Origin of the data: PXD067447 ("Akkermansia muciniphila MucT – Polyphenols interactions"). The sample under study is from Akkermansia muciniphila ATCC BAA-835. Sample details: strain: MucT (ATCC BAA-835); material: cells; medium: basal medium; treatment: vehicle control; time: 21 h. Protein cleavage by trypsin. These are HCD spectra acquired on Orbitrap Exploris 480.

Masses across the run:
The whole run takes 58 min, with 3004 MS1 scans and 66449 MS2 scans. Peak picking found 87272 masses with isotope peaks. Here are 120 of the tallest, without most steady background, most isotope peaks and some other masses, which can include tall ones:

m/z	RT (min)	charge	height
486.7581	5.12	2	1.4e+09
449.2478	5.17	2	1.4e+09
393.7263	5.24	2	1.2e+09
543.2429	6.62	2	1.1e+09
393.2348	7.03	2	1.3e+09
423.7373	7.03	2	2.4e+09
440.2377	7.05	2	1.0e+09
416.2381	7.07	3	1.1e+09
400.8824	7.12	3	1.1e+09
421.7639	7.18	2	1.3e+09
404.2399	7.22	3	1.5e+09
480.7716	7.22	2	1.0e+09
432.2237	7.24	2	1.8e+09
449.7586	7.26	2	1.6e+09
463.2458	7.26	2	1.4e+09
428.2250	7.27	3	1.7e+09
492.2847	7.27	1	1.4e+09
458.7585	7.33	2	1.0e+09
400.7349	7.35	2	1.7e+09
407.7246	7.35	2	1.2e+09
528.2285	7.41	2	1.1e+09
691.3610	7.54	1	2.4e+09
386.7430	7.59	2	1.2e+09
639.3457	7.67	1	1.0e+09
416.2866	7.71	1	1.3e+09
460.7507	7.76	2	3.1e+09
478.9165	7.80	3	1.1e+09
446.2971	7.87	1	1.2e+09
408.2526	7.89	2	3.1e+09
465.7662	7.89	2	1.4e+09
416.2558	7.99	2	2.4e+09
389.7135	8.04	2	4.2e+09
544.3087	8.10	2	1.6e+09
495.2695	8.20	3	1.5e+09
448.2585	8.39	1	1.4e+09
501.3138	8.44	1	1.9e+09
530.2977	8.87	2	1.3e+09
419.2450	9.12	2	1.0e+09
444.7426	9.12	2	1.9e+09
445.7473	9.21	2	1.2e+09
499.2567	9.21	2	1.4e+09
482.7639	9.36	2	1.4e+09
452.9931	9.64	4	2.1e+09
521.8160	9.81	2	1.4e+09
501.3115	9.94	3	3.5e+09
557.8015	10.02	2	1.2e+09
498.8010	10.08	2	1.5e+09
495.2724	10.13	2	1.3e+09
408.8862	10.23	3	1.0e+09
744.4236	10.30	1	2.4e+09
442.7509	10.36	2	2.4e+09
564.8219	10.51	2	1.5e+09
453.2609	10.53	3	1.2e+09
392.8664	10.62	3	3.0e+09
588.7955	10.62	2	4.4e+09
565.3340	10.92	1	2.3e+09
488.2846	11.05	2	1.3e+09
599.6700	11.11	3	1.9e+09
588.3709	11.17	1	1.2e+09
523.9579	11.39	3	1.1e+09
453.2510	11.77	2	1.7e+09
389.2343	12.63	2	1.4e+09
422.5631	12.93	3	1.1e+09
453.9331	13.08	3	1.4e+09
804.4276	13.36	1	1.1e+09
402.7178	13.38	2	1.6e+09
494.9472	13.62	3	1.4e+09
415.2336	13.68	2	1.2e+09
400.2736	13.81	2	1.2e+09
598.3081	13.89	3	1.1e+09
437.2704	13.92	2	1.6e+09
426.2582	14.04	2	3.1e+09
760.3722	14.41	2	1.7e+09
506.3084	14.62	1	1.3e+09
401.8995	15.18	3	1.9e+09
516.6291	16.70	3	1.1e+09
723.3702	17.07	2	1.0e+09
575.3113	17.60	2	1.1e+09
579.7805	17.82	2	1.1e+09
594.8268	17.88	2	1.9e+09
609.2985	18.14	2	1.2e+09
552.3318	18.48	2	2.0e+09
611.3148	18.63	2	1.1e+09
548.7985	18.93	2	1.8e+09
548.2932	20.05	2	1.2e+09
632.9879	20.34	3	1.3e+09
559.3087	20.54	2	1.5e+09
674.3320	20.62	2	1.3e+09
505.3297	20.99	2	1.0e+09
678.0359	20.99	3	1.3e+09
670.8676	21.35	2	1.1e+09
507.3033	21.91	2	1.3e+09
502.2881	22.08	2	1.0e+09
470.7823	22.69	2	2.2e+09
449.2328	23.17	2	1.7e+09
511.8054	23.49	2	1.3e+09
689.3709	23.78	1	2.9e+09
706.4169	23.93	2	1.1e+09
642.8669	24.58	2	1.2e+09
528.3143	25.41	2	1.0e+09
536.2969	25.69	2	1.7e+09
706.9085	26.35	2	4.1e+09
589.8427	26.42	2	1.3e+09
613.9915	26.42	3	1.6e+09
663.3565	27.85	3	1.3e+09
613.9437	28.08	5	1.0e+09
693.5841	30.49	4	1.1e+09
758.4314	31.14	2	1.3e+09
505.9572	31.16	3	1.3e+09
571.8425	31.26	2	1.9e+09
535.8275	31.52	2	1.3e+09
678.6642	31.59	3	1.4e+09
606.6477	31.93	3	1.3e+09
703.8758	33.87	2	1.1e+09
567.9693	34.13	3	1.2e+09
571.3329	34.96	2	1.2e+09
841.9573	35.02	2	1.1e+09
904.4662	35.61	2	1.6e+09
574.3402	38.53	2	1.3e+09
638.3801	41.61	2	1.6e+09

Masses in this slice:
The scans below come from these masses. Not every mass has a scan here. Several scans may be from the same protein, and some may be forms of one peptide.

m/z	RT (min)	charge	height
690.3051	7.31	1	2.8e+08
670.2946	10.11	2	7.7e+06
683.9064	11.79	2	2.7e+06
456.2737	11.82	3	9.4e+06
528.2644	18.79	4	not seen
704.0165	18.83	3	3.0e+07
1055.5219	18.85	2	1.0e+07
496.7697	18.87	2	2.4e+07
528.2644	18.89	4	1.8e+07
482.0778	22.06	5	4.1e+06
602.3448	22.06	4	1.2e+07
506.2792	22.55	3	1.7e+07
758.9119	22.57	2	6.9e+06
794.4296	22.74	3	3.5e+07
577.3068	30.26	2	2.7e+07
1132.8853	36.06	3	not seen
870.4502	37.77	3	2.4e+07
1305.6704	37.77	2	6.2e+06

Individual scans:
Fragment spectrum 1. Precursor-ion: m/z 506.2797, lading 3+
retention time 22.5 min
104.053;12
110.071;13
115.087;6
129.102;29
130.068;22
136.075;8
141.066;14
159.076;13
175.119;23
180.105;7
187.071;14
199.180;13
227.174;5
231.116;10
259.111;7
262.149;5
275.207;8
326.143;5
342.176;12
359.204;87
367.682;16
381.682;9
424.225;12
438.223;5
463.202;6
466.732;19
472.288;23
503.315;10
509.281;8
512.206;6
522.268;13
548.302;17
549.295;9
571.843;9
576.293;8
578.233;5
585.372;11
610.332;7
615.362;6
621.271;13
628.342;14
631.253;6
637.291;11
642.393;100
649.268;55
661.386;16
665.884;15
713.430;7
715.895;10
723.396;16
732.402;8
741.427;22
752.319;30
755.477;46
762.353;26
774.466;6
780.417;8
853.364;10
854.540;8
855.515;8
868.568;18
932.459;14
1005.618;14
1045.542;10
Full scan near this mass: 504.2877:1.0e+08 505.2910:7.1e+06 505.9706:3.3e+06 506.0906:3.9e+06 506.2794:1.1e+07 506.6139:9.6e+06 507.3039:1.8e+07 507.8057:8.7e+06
Peak annotations: [(175.119, "y1"), (262.149, "y2"), (359.204, "y3"), (180.105, "y3 2+"), (472.288, "y4"), (585.372, "y5"), (642.393, "y6"), (755.477, "y7"), (868.568, "y8"), (1005.618, "y9"), (503.315, "y9 2+"), (571.843, "y10 2+"), (615.362, "y11 2+"), (665.884, "y12 2+"), (723.396, "y13 2+"), (187.071, "b2"), (512.206, "b5"), (649.268, "b6"), (762.353, "b7"), (381.682, "b7 2+"), (438.223, "b8 2+"), (932.459, "b9"), (466.732, "b9 2+"), (1045.542, "b10"), (628.342, "b12 2+"), (342.176, "y3-NH3"), (631.253, "b6-H2O"), (159.076, "a2"), (621.271, "a6"), (199.180, "int. II-CO"), (227.174, "int. II"), (326.143, "int. TSH"), (463.202, "int. TSHH"), (110.071, "H immonium")]
Candidates: {"ADTSHHIIGLIPSR": "99%"}

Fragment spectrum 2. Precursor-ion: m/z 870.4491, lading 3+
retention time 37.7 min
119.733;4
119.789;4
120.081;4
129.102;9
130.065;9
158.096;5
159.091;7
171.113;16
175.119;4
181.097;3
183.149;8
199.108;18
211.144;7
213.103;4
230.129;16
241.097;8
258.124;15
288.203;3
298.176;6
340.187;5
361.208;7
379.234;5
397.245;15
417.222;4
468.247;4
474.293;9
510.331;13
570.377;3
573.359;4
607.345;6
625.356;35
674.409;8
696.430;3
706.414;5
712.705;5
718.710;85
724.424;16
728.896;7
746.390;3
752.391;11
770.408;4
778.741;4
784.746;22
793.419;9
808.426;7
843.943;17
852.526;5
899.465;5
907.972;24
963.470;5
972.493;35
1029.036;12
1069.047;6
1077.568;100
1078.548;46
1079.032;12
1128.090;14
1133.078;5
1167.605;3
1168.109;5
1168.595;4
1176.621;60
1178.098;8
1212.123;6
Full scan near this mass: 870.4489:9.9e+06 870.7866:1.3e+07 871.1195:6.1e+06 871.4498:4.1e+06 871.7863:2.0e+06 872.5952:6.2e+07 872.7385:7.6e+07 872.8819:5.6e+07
Peak annotations: [(175.119, "y1"), (417.222, "y4"), (728.896, "y13 2+"), (793.419, "y14 2+"), (843.943, "y15 2+"), (907.972, "y16 2+"), (972.493, "y17 2+"), (1029.036, "y18 2+"), (1077.568, "y19 2+"), (1128.090, "y20 2+"), (752.391, "y20 3+"), (1176.621, "y21 2+"), (784.746, "y21 3+"), (1212.123, "y22 2+"), (808.426, "y22 3+"), (258.124, "b2"), (899.465, "y16-NH3 2+"), (1069.047, "y19-NH3 2+"), (1167.605, "y21-H2O 2+"), (1168.109, "y21-NH3 2+"), (230.129, "a2"), (171.113, "int. PT-CO"), (181.097, "int. PT-H2O"), (183.149, "int. PL-CO"), (199.108, "int. PT"), (211.144, "int. PL"), (340.187, "int. PLE"), (468.247, "int. PLEQ"), (159.091, "W immonium")]
Candidates: {"WAPTPLEQTESLEQLRALENGAR": "99%"}

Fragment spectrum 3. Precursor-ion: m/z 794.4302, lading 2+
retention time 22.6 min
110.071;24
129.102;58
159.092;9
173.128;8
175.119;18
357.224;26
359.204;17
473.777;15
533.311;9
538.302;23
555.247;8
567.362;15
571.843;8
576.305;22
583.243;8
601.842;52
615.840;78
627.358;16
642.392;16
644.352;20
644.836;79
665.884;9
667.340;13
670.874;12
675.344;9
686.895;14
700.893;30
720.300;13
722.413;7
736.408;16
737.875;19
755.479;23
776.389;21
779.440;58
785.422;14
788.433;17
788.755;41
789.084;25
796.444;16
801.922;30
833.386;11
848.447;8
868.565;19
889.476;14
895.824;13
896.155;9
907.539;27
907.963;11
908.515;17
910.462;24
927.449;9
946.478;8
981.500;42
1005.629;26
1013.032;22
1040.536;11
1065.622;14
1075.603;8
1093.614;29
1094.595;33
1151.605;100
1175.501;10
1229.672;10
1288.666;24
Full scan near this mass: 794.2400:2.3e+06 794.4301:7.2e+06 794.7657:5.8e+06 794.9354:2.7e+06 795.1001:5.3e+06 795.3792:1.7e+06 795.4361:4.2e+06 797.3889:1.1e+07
Compared with scan 1, this peptide measures about 71.03 Da heavier. Shared peaks include that scan's y1, y3, y6, y7, y8, y9, y10 2+ and y12 2+. Shifted by that mass: that scan's b5 to 583.243 (b6 here), b6 to 720.300 (b7 here), b7 to 833.386 (b8 here).
Peak annotations: [(175.119, "y1"), (359.204, "y3"), (642.392, "y6"), (755.479, "y7"), (868.565, "y8"), (1005.629, "y9"), (571.843, "y10 2+"), (665.884, "y12 2+"), (583.243, "b6"), (720.300, "b7"), (833.386, "b8"), (946.478, "b9"), (1229.672, "b12"), (567.362, "y5-H2O"), (785.422, "precursor-H2O 2+"), (110.071, "H immonium")]
Candidates: {"AADTSHHIIGLIPSR": "90%"}
Probable second peptide in the scan: SLRPLPDKWHGLADKEVTYR [z=3] - b3 357.224, y4 538.302, y5 667.340, b7 779.440, b8 907.539, y7 910.462, y8 981.500, b9 1093.614, y10 1151.605, y11 1288.666

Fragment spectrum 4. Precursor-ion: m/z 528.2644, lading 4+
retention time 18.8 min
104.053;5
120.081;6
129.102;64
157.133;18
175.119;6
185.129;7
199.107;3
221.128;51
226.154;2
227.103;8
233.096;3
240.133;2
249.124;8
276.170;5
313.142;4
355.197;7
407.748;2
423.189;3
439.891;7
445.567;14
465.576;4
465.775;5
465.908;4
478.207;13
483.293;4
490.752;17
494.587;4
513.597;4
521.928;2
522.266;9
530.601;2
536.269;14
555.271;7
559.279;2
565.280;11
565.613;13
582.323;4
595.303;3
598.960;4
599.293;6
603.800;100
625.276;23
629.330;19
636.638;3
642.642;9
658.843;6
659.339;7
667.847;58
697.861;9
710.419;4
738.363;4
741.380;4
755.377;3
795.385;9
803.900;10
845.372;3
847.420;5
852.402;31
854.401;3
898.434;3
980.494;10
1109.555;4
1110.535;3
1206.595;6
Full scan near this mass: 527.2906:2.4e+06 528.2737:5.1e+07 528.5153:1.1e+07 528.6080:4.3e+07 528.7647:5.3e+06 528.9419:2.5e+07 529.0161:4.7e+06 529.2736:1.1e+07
Peak annotations: [(175.119, "y1"), (407.748, "y7 2+"), (629.330, "y12 2+"), (697.861, "y13 2+"), (465.576, "y13 3+"), (755.377, "y14 2+"), (803.900, "y15 2+"), (536.269, "y15 3+"), (847.420, "y16 2+"), (565.280, "y16 3+"), (598.960, "y17 3+"), (642.642, "y18 3+"), (185.129, "b2"), (795.385, "y15-NH3 2+"), (157.133, "a2"), (104.053, "M immonium"), (465.908, "y13 3+ M+1"), (565.613, "y16 3+ M+1"), (599.293, "y17 3+ M+1")]
Candidates: {"AIMTSPDHPSGSDRLAEAVR": "90%"}

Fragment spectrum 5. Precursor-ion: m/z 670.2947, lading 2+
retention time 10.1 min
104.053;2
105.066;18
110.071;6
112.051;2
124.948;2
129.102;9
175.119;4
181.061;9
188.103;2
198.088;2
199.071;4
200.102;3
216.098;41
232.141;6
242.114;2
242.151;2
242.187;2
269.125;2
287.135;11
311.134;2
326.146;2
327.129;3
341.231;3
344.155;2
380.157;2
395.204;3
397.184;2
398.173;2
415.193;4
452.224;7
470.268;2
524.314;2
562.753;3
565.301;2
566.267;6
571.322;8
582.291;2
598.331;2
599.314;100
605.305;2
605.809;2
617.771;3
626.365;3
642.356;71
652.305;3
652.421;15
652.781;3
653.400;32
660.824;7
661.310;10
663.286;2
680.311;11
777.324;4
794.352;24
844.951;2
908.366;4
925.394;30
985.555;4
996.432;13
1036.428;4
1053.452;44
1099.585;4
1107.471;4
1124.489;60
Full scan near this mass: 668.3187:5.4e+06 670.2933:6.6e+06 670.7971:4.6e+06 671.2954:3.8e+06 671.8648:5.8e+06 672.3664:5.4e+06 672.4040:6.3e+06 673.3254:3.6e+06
Peak annotations: [(175.119, "y1"), (232.141, "y2"), (395.204, "y3"), (452.224, "y4"), (566.267, "y5"), (680.311, "y6"), (794.352, "y7"), (925.394, "y8"), (996.432, "y9"), (1053.452, "y10"), (1124.489, "y11"), (562.753, "y11 2+"), (216.098, "b2"), (287.135, "b3"), (344.155, "b4"), (415.193, "b5"), (663.286, "y6-NH3"), (777.324, "y7-NH3"), (908.366, "y8-NH3"), (1036.428, "y10-NH3"), (1107.471, "y11-NH3"), (198.088, "b2-H2O"), (199.071, "b2-NH3"), (269.125, "b3-H2O"), (326.146, "b4-H2O"), (327.129, "b4-NH3"), (397.184, "b5-H2O"), (188.103, "a2"), (200.102, "int. QA"), (104.053, "M immonium")]
Candidates: {"SQAGAMNNNGYGR": "99%"}

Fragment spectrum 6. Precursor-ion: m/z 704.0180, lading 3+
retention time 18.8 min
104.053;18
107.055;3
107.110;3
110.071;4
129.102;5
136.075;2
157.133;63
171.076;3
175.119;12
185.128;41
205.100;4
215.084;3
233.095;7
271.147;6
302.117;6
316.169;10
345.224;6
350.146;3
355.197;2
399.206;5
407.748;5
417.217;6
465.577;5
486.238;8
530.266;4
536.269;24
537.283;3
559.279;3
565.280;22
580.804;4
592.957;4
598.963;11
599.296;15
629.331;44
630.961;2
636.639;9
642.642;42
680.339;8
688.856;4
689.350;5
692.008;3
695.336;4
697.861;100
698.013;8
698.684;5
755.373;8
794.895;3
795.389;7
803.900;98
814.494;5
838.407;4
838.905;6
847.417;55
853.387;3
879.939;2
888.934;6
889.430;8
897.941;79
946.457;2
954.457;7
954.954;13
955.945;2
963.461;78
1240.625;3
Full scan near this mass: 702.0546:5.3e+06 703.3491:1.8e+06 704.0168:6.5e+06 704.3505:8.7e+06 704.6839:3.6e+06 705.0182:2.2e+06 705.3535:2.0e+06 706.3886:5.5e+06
Same neutral mass as scan 4, at another charge and at about the same time. Recurring here: that scan's y7 2+, y12 2+, y13 2+, y14 2+, y15 2+, y16 2+, y17 3+ and y18 3+.
Peak annotations: [(175.119, "y1"), (345.224, "y3"), (814.494, "y7"), (407.748, "y7 2+"), (537.283, "y10 2+"), (580.804, "y11 2+"), (629.331, "y12 2+"), (697.861, "y13 2+"), (755.373, "y14 2+"), (803.900, "y15 2+"), (847.417, "y16 2+"), (897.941, "y17 2+"), (598.963, "y17 3+"), (963.461, "y18 2+"), (642.642, "y18 3+"), (680.339, "y19 3+"), (185.128, "b2"), (316.169, "b3"), (417.217, "b4"), (853.387, "b8"), (1240.625, "y12-NH3"), (688.856, "y13-H2O 2+"), (689.350, "y13-NH3 2+"), (794.895, "y15-H2O 2+"), (795.389, "y15-NH3 2+"), (838.407, "y16-H2O 2+"), (838.905, "y16-NH3 2+"), (888.934, "y17-H2O 2+"), (889.430, "y17-NH3 2+"), (954.457, "y18-H2O 2+"), (954.954, "y18-NH3 2+"), (399.206, "b4-H2O"), (486.238, "b5-H2O"), (157.133, "a2"), (698.013, "precursor-H2O 3+"), (205.100, "int. MT-CO"), (215.084, "int. MT-H2O"), (233.095, "int. MT"), (350.146, "int. PDH"), (104.053, "M immonium"), (110.071, "H immonium"), (599.296, "y17 3+ M+1")]
Candidates: {"AIMTSPDHPSGSDRLAEAVR": "99%"}

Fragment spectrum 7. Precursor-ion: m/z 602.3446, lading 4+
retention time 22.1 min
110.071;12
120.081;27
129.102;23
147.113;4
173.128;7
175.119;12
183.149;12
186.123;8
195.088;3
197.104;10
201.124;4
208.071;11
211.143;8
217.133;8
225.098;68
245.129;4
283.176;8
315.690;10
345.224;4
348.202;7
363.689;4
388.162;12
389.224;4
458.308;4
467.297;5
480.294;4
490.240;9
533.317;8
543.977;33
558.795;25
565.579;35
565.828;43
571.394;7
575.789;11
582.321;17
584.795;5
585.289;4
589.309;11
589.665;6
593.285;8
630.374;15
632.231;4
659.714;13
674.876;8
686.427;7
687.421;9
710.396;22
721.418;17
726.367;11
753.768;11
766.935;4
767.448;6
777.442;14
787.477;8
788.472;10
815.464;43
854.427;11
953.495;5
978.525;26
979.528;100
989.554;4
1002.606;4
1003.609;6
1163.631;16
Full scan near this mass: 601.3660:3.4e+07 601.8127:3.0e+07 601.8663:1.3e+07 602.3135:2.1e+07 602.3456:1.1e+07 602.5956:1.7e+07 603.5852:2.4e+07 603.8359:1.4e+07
Peak annotations: [(175.119, "y1"), (490.240, "y3"), (589.309, "y4"), (726.367, "y5"), (363.689, "y5 2+"), (854.427, "y6"), (953.495, "y7"), (1163.631, "y9"), (582.321, "y9 2+"), (674.876, "y11 2+"), (710.396, "y12 2+"), (766.935, "y13 2+"), (815.464, "y14 2+"), (543.977, "y14 3+"), (589.665, "y15 3+"), (659.714, "y17 3+"), (721.418, "y19 3+"), (753.768, "y20 3+"), (565.579, "y20 4+"), (245.129, "b2"), (777.442, "b7"), (389.224, "b7 2+"), (217.133, "a2"), (283.176, "int. PGK"), (348.202, "int. PLH"), (467.297, "int. PIAGK"), (630.374, "int. PGKPLH"), (110.071, "H immonium"), (120.081, "F immonium"), (565.828, "y20 4+ M+1")]
Candidates: {"FPGKPLHPIAGKPLVQHVWER": "99%"}
Probable second peptide in the scan: SHYEDIIAVR [z=2] - b2 225.098, y3 345.224, b3 388.162, y4 458.308, y5 571.394, b5 632.231, y8 978.525

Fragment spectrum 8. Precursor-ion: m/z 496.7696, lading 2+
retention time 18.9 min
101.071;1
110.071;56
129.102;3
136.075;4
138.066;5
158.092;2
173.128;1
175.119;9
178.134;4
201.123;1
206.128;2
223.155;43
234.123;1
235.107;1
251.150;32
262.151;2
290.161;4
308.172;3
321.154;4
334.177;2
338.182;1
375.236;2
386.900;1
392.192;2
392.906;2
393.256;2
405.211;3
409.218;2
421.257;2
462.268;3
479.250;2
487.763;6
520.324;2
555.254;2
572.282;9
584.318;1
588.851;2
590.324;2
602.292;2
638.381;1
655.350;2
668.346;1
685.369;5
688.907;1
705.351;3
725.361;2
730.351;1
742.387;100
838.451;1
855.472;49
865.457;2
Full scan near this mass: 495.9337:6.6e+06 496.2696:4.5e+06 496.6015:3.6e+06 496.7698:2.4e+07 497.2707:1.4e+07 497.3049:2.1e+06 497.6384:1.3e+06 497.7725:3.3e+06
Peak annotations: [(175.119, "y1"), (338.182, "y2"), (409.218, "y3"), (572.282, "y4"), (685.369, "y5"), (742.387, "y6"), (855.472, "y7"), (251.150, "b2"), (308.172, "b3"), (421.257, "b4"), (584.318, "b5"), (655.350, "b6"), (158.092, "y1-NH3"), (321.154, "y2-NH3"), (392.192, "y3-NH3"), (555.254, "y4-NH3"), (668.346, "y5-NH3"), (725.361, "y6-NH3"), (838.451, "y7-NH3"), (290.161, "b3-H2O"), (223.155, "a2"), (487.763, "precursor-H2O 2+"), (235.107, "int. YA"), (334.177, "int. GIY"), (405.211, "int. GIYA"), (110.071, "H immonium"), (136.075, "Y immonium")]
Candidates: {"HLGIYAYR": "99%"}
Probable second peptide in the scan: KHMLASLDQSLSR [z=3] - y2 262.151, y3 375.236, y4 462.268, y5 590.324, y6 705.351

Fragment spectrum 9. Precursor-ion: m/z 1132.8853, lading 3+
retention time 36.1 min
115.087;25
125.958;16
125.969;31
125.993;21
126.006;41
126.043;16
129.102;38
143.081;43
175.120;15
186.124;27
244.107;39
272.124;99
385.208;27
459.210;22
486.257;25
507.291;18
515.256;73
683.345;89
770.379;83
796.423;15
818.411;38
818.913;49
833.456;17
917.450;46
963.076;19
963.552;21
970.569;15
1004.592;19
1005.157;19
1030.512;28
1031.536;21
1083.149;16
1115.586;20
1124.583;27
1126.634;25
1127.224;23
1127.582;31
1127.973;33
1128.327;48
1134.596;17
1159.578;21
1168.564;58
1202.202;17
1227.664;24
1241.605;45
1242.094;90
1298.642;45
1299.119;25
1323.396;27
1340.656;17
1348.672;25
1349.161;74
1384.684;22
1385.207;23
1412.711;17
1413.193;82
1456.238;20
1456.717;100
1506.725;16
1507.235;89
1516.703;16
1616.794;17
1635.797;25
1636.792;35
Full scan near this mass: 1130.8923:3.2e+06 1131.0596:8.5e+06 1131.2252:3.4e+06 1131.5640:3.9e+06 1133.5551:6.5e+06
Peak annotations: [(1635.797, "y14"), (818.411, "y14 2+"), (1241.605, "y21 2+"), (1348.672, "y23 2+"), (1412.711, "y25 2+"), (1506.725, "y27 2+"), (143.081, "b2"), (272.124, "b3"), (385.208, "b4"), (486.257, "b5"), (129.102, "y1-H2O"), (186.124, "y2-H2O"), (683.345, "b8-H2O"), (1616.794, "b30-H2O 2+"), (115.087, "a2"), (1127.224, "precursor-NH3 3+"), (818.913, "y14 2+ M+1"), (1636.792, "y14 M+1")]
Candidates: {"AAELTSGATIFGYQVHDPQRFGVVEFNEEGK": "90%"}

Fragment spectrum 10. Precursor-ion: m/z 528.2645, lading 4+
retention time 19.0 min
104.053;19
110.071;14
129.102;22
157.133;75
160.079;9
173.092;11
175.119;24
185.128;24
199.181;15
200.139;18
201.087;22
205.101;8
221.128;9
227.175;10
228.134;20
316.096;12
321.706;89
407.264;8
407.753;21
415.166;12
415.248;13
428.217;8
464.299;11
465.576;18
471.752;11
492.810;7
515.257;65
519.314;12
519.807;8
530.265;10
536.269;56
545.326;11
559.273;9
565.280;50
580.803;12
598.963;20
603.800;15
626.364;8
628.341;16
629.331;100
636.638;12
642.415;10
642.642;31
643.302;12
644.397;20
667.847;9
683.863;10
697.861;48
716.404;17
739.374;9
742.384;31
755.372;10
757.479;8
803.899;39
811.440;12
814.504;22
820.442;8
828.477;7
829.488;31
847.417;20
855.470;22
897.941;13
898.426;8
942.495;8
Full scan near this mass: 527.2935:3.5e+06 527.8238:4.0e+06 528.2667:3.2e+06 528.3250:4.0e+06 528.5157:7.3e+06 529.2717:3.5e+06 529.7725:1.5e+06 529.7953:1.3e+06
Same precursor as scan 4 and at about the same time. Recurring here: scan 4's y13 3+, y14 2+, y15 2+, y15 3+, y16 2+, y16 3+, y17 3+ and y18 3+.
Peak annotations: [(175.119, "y1"), (580.803, "y11 2+"), (629.331, "y12 2+"), (697.861, "y13 2+"), (465.576, "y13 3+"), (755.372, "y14 2+"), (803.899, "y15 2+"), (536.269, "y15 3+"), (847.417, "y16 2+"), (565.280, "y16 3+"), (897.941, "y17 2+"), (598.963, "y17 3+"), (642.642, "y18 3+"), (185.128, "b2"), (157.133, "a2"), (104.053, "M immonium"), (110.071, "H immonium")]
Candidates: {"AIMTSPDHPSGSDRLAEAVR": "99%"}
Probable second peptide in the scan: AELNLPQDR [z=2] - b2 201.087, b4 428.217, y4 515.257, y5 628.341, y6 742.384, y7 855.470

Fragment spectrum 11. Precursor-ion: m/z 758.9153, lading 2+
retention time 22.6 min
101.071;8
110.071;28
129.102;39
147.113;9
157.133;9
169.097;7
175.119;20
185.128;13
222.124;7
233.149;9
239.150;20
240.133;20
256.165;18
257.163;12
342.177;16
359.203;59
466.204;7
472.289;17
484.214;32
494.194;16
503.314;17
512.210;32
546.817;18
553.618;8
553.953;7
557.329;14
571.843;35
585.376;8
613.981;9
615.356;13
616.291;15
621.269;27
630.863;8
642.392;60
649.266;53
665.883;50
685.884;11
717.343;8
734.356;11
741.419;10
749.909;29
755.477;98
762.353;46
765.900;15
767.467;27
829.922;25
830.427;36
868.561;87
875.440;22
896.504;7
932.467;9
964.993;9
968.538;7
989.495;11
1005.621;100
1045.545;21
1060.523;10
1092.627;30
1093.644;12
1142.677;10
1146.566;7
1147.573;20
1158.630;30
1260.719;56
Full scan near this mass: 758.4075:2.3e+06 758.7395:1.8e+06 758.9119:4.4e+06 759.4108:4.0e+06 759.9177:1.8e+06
Same neutral mass as scan 1, in a different charge state and at about the same time. Shared peaks include that scan's y6, y7, y8, y9, y9 2+, y10 2+, y11 2+ and y12 2+.
Peak annotations: [(175.119, "y1"), (359.203, "y3"), (472.289, "y4"), (585.376, "y5"), (642.392, "y6"), (755.477, "y7"), (868.561, "y8"), (1005.621, "y9"), (503.314, "y9 2+"), (1142.677, "y10"), (571.843, "y10 2+"), (615.356, "y11 2+"), (665.883, "y12 2+"), (512.210, "b5"), (649.266, "b6"), (762.353, "b7"), (875.440, "b8"), (932.467, "b9"), (1045.545, "b10"), (1158.630, "b11"), (342.177, "y3-NH3"), (494.194, "b5-H2O"), (484.214, "a5"), (734.356, "a7"), (749.909, "precursor-H2O 2+"), (110.071, "H immonium")]
Candidates: {"ADTSHHIIGLIPSR": "99%"}

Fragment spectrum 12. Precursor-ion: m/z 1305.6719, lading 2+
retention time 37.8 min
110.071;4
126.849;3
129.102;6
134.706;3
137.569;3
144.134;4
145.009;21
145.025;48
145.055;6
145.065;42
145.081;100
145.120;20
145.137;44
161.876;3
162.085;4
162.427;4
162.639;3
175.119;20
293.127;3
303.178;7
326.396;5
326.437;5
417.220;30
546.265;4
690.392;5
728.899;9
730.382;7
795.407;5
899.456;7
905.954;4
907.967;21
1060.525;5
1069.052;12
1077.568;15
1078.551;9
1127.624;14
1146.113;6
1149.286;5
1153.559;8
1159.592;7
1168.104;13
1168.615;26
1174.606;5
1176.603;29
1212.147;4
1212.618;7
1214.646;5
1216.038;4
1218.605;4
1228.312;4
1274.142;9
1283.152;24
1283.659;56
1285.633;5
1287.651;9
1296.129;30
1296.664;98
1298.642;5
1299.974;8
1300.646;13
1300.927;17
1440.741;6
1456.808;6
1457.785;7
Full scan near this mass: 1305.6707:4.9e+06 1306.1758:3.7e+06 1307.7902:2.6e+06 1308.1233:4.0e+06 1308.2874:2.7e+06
Peak annotations: [(175.119, "y1"), (303.178, "y3"), (417.220, "y4"), (546.265, "y5"), (730.382, "y7"), (1127.624, "y10"), (1456.808, "y13"), (728.899, "y13 2+"), (907.967, "y16 2+"), (1077.568, "y19 2+"), (1176.603, "y21 2+"), (1212.147, "y22 2+"), (795.407, "b7"), (1153.559, "b10"), (899.456, "y16-NH3 2+"), (1069.052, "y19-NH3 2+"), (1168.104, "y21-NH3 2+"), (1296.664, "precursor-NH3 2+"), (1168.615, "y21-NH3 2+ M+1")]
Candidates: {"WAPTPLEQTESLEQLRALENGAR via the M+1 peak": "99%"}

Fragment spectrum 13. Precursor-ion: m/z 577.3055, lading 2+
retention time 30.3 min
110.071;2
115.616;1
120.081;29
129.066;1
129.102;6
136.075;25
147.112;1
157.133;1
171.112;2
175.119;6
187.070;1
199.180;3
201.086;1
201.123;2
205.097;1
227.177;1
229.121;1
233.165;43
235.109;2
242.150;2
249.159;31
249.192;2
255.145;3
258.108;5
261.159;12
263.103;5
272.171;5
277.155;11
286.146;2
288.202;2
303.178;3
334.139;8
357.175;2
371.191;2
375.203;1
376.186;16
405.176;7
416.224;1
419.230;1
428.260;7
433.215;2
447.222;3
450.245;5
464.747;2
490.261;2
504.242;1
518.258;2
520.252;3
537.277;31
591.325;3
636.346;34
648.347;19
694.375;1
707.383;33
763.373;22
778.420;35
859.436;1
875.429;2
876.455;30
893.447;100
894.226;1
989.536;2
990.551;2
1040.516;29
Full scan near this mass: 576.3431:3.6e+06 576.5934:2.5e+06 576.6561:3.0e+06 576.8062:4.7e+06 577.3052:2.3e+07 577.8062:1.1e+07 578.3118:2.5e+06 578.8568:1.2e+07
Peak annotations: [(175.119, "y1"), (303.178, "y3"), (450.245, "y4"), (537.277, "y5"), (636.346, "y6"), (707.383, "y7"), (778.420, "y8"), (893.447, "y9"), (1040.516, "y10"), (261.159, "b2"), (376.186, "b3"), (447.222, "b4"), (518.258, "b5"), (433.215, "y4-NH3"), (520.252, "y5-NH3"), (875.429, "y9-H2O"), (233.165, "a2"), (419.230, "a4"), (129.066, "int. GA"), (171.112, "int. AV"), (187.070, "int. DA"), (205.097, "int. FG"), (235.109, "int. SF"), (242.150, "int. AAV"), (258.108, "int. DAA"), (263.103, "int. FD"), (334.139, "int. FDA"), (357.175, "int. DAAV"), (405.176, "int. FDAA"), (120.081, "F immonium")]
Candidates: {"IFDAAVSFGAR": "99%"}
Probable second peptide in the scan: YLLDGYGVPR [z=2] - y2 272.171, b2 277.155, y4 428.260, y5 591.325, y6 648.347, y7 763.373, y8 876.455, y9 989.536

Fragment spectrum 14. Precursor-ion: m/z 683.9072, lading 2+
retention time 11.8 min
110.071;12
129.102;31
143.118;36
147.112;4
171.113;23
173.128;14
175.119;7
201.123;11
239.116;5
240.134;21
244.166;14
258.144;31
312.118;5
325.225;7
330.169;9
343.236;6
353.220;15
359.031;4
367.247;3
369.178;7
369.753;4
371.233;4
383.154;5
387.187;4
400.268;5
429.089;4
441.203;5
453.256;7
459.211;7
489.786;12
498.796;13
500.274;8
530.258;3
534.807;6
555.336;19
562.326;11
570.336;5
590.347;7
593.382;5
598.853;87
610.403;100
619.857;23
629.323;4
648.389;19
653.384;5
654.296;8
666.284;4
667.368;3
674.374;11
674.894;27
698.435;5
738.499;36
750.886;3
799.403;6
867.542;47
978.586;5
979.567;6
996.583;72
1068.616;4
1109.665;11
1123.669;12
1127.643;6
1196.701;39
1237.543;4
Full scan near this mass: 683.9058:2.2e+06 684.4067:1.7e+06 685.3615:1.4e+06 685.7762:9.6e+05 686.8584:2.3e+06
Peak annotations: [(147.112, "y1"), (244.166, "y2"), (400.268, "y3"), (610.403, "y5"), (738.499, "y6"), (369.753, "y6 2+"), (867.542, "y7"), (996.583, "y8"), (498.796, "y8 2+"), (1109.665, "y9"), (555.336, "y9 2+"), (1196.701, "y10"), (598.853, "y10 2+"), (648.389, "y11 2+"), (171.113, "b2"), (258.144, "b3"), (371.233, "b4"), (500.274, "b5"), (629.323, "b6"), (562.326, "b10 2+"), (129.102, "y1-H2O"), (593.382, "y5-NH3"), (978.586, "y8-H2O"), (979.567, "y8-NH3"), (489.786, "y8-H2O 2+"), (590.347, "y10-NH3 2+"), (240.134, "b3-H2O"), (353.220, "b4-H2O"), (143.118, "a2"), (343.236, "a4"), (674.894, "precursor-H2O 2+"), (173.128, "int. SI-CO"), (201.123, "int. SI"), (330.169, "int. SIE"), (367.247, "int. PLR"), (369.178, "int. EEK-H2O"), (387.187, "int. EEK"), (459.211, "int. SIEE")]
Candidates: {"AVSIEEKPLRPK": "99%"}

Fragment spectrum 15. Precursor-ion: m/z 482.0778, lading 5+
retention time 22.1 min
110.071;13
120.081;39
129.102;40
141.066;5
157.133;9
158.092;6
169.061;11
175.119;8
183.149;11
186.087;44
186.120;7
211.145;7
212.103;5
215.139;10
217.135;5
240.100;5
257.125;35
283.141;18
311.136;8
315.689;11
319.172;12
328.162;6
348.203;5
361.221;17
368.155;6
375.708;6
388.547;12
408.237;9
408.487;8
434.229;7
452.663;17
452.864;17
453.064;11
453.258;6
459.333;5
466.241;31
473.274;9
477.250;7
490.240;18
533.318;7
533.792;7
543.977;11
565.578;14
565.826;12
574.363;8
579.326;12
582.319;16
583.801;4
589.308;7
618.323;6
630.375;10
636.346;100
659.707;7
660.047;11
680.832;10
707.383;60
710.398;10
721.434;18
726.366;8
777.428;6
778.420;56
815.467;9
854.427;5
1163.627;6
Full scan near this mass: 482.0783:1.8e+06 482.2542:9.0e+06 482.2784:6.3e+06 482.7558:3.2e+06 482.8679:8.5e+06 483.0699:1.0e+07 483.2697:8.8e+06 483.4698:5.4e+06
The same neutral mass as scan 7, in a different charge state and at about the same time. The peaks in common include scan 7's y5, y6, y9, y9 2+, y12 2+, y14 2+, y14 3+ and y17 3+.
Peak annotations: [(175.119, "y1"), (490.240, "y3"), (589.308, "y4"), (726.366, "y5"), (854.427, "y6"), (477.250, "y7 2+"), (533.792, "y8 2+"), (1163.627, "y9"), (582.319, "y9 2+"), (388.547, "y9 3+"), (710.398, "y12 2+"), (815.467, "y14 2+"), (543.977, "y14 3+"), (659.707, "y17 3+"), (452.663, "y20 5+"), (158.092, "y1-NH3"), (217.135, "a2"), (348.203, "int. PLH"), (630.375, "int. PGKPLH"), (110.071, "H immonium"), (120.081, "F immonium"), (452.864, "y20 5+ M+1"), (453.064, "y20 5+ M+2"), (660.047, "y17 3+ M+1")]
Candidates: {"FPGKPLHPIAGKPLVQHVWER": "99%"}

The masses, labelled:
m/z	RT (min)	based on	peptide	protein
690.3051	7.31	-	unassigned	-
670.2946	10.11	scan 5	SQAGAMNNNGYGR	Glucose-1-phosphate thymidylyltransferase (B2UMA3)
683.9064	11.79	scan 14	AVSIEEKPLRPK	Glucose-1-phosphate thymidylyltransferase (B2UMA3)
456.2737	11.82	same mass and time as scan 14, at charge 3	AVSIEEKPLRPK	Glucose-1-phosphate thymidylyltransferase (B2UMA3)
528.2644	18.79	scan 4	AIMTSPDHPSGSDRLAEAVR	kdsB
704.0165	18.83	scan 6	AIMTSPDHPSGSDRLAEAVR	kdsB
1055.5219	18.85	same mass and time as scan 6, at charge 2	AIMTSPDHPSGSDRLAEAVR	kdsB
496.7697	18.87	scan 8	HLGIYAYR	kdsB
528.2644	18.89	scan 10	AIMTSPDHPSGSDRLAEAVR	kdsB
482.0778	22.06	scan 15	FPGKPLHPIAGKPLVQHVWER	kdsB
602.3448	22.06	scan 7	FPGKPLHPIAGKPLVQHVWER	kdsB
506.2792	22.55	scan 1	ADTSHHIIGLIPSR	kdsB
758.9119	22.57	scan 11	ADTSHHIIGLIPSR	kdsB
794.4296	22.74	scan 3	AADTSHHIIGLIPSR	kdsB
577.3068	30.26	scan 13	IFDAAVSFGAR	kdsB
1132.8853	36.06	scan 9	AAELTSGATIFGYQVHDPQRFGVVEFNEEGK	Glucose-1-phosphate thymidylyltransferase (B2UMA3)
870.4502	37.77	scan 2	WAPTPLEQTESLEQLRALENGAR	kdsB
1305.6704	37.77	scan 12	WAPTPLEQTESLEQLRALENGAR via the M+1 peak	kdsB

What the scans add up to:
- Scans 1, 2, 3, 4, 6, 7, 8, 10, 11, 12, 13 and 15: 7 peptides of 3-deoxy-manno-octulosonate cytidylyltransferase (kdsB, B2ULW9). These scans cover residues 2-16, 22-42, 61-91, 180-187 and 197-219 of its 249 residues.
- Scans 5, 9 and 14: 3 peptides of Glucose-1-phosphate thymidylyltransferase (Amuc_0208, B2UMA3). These scans cover residues 123-165 and 268-280 of its 287 residues.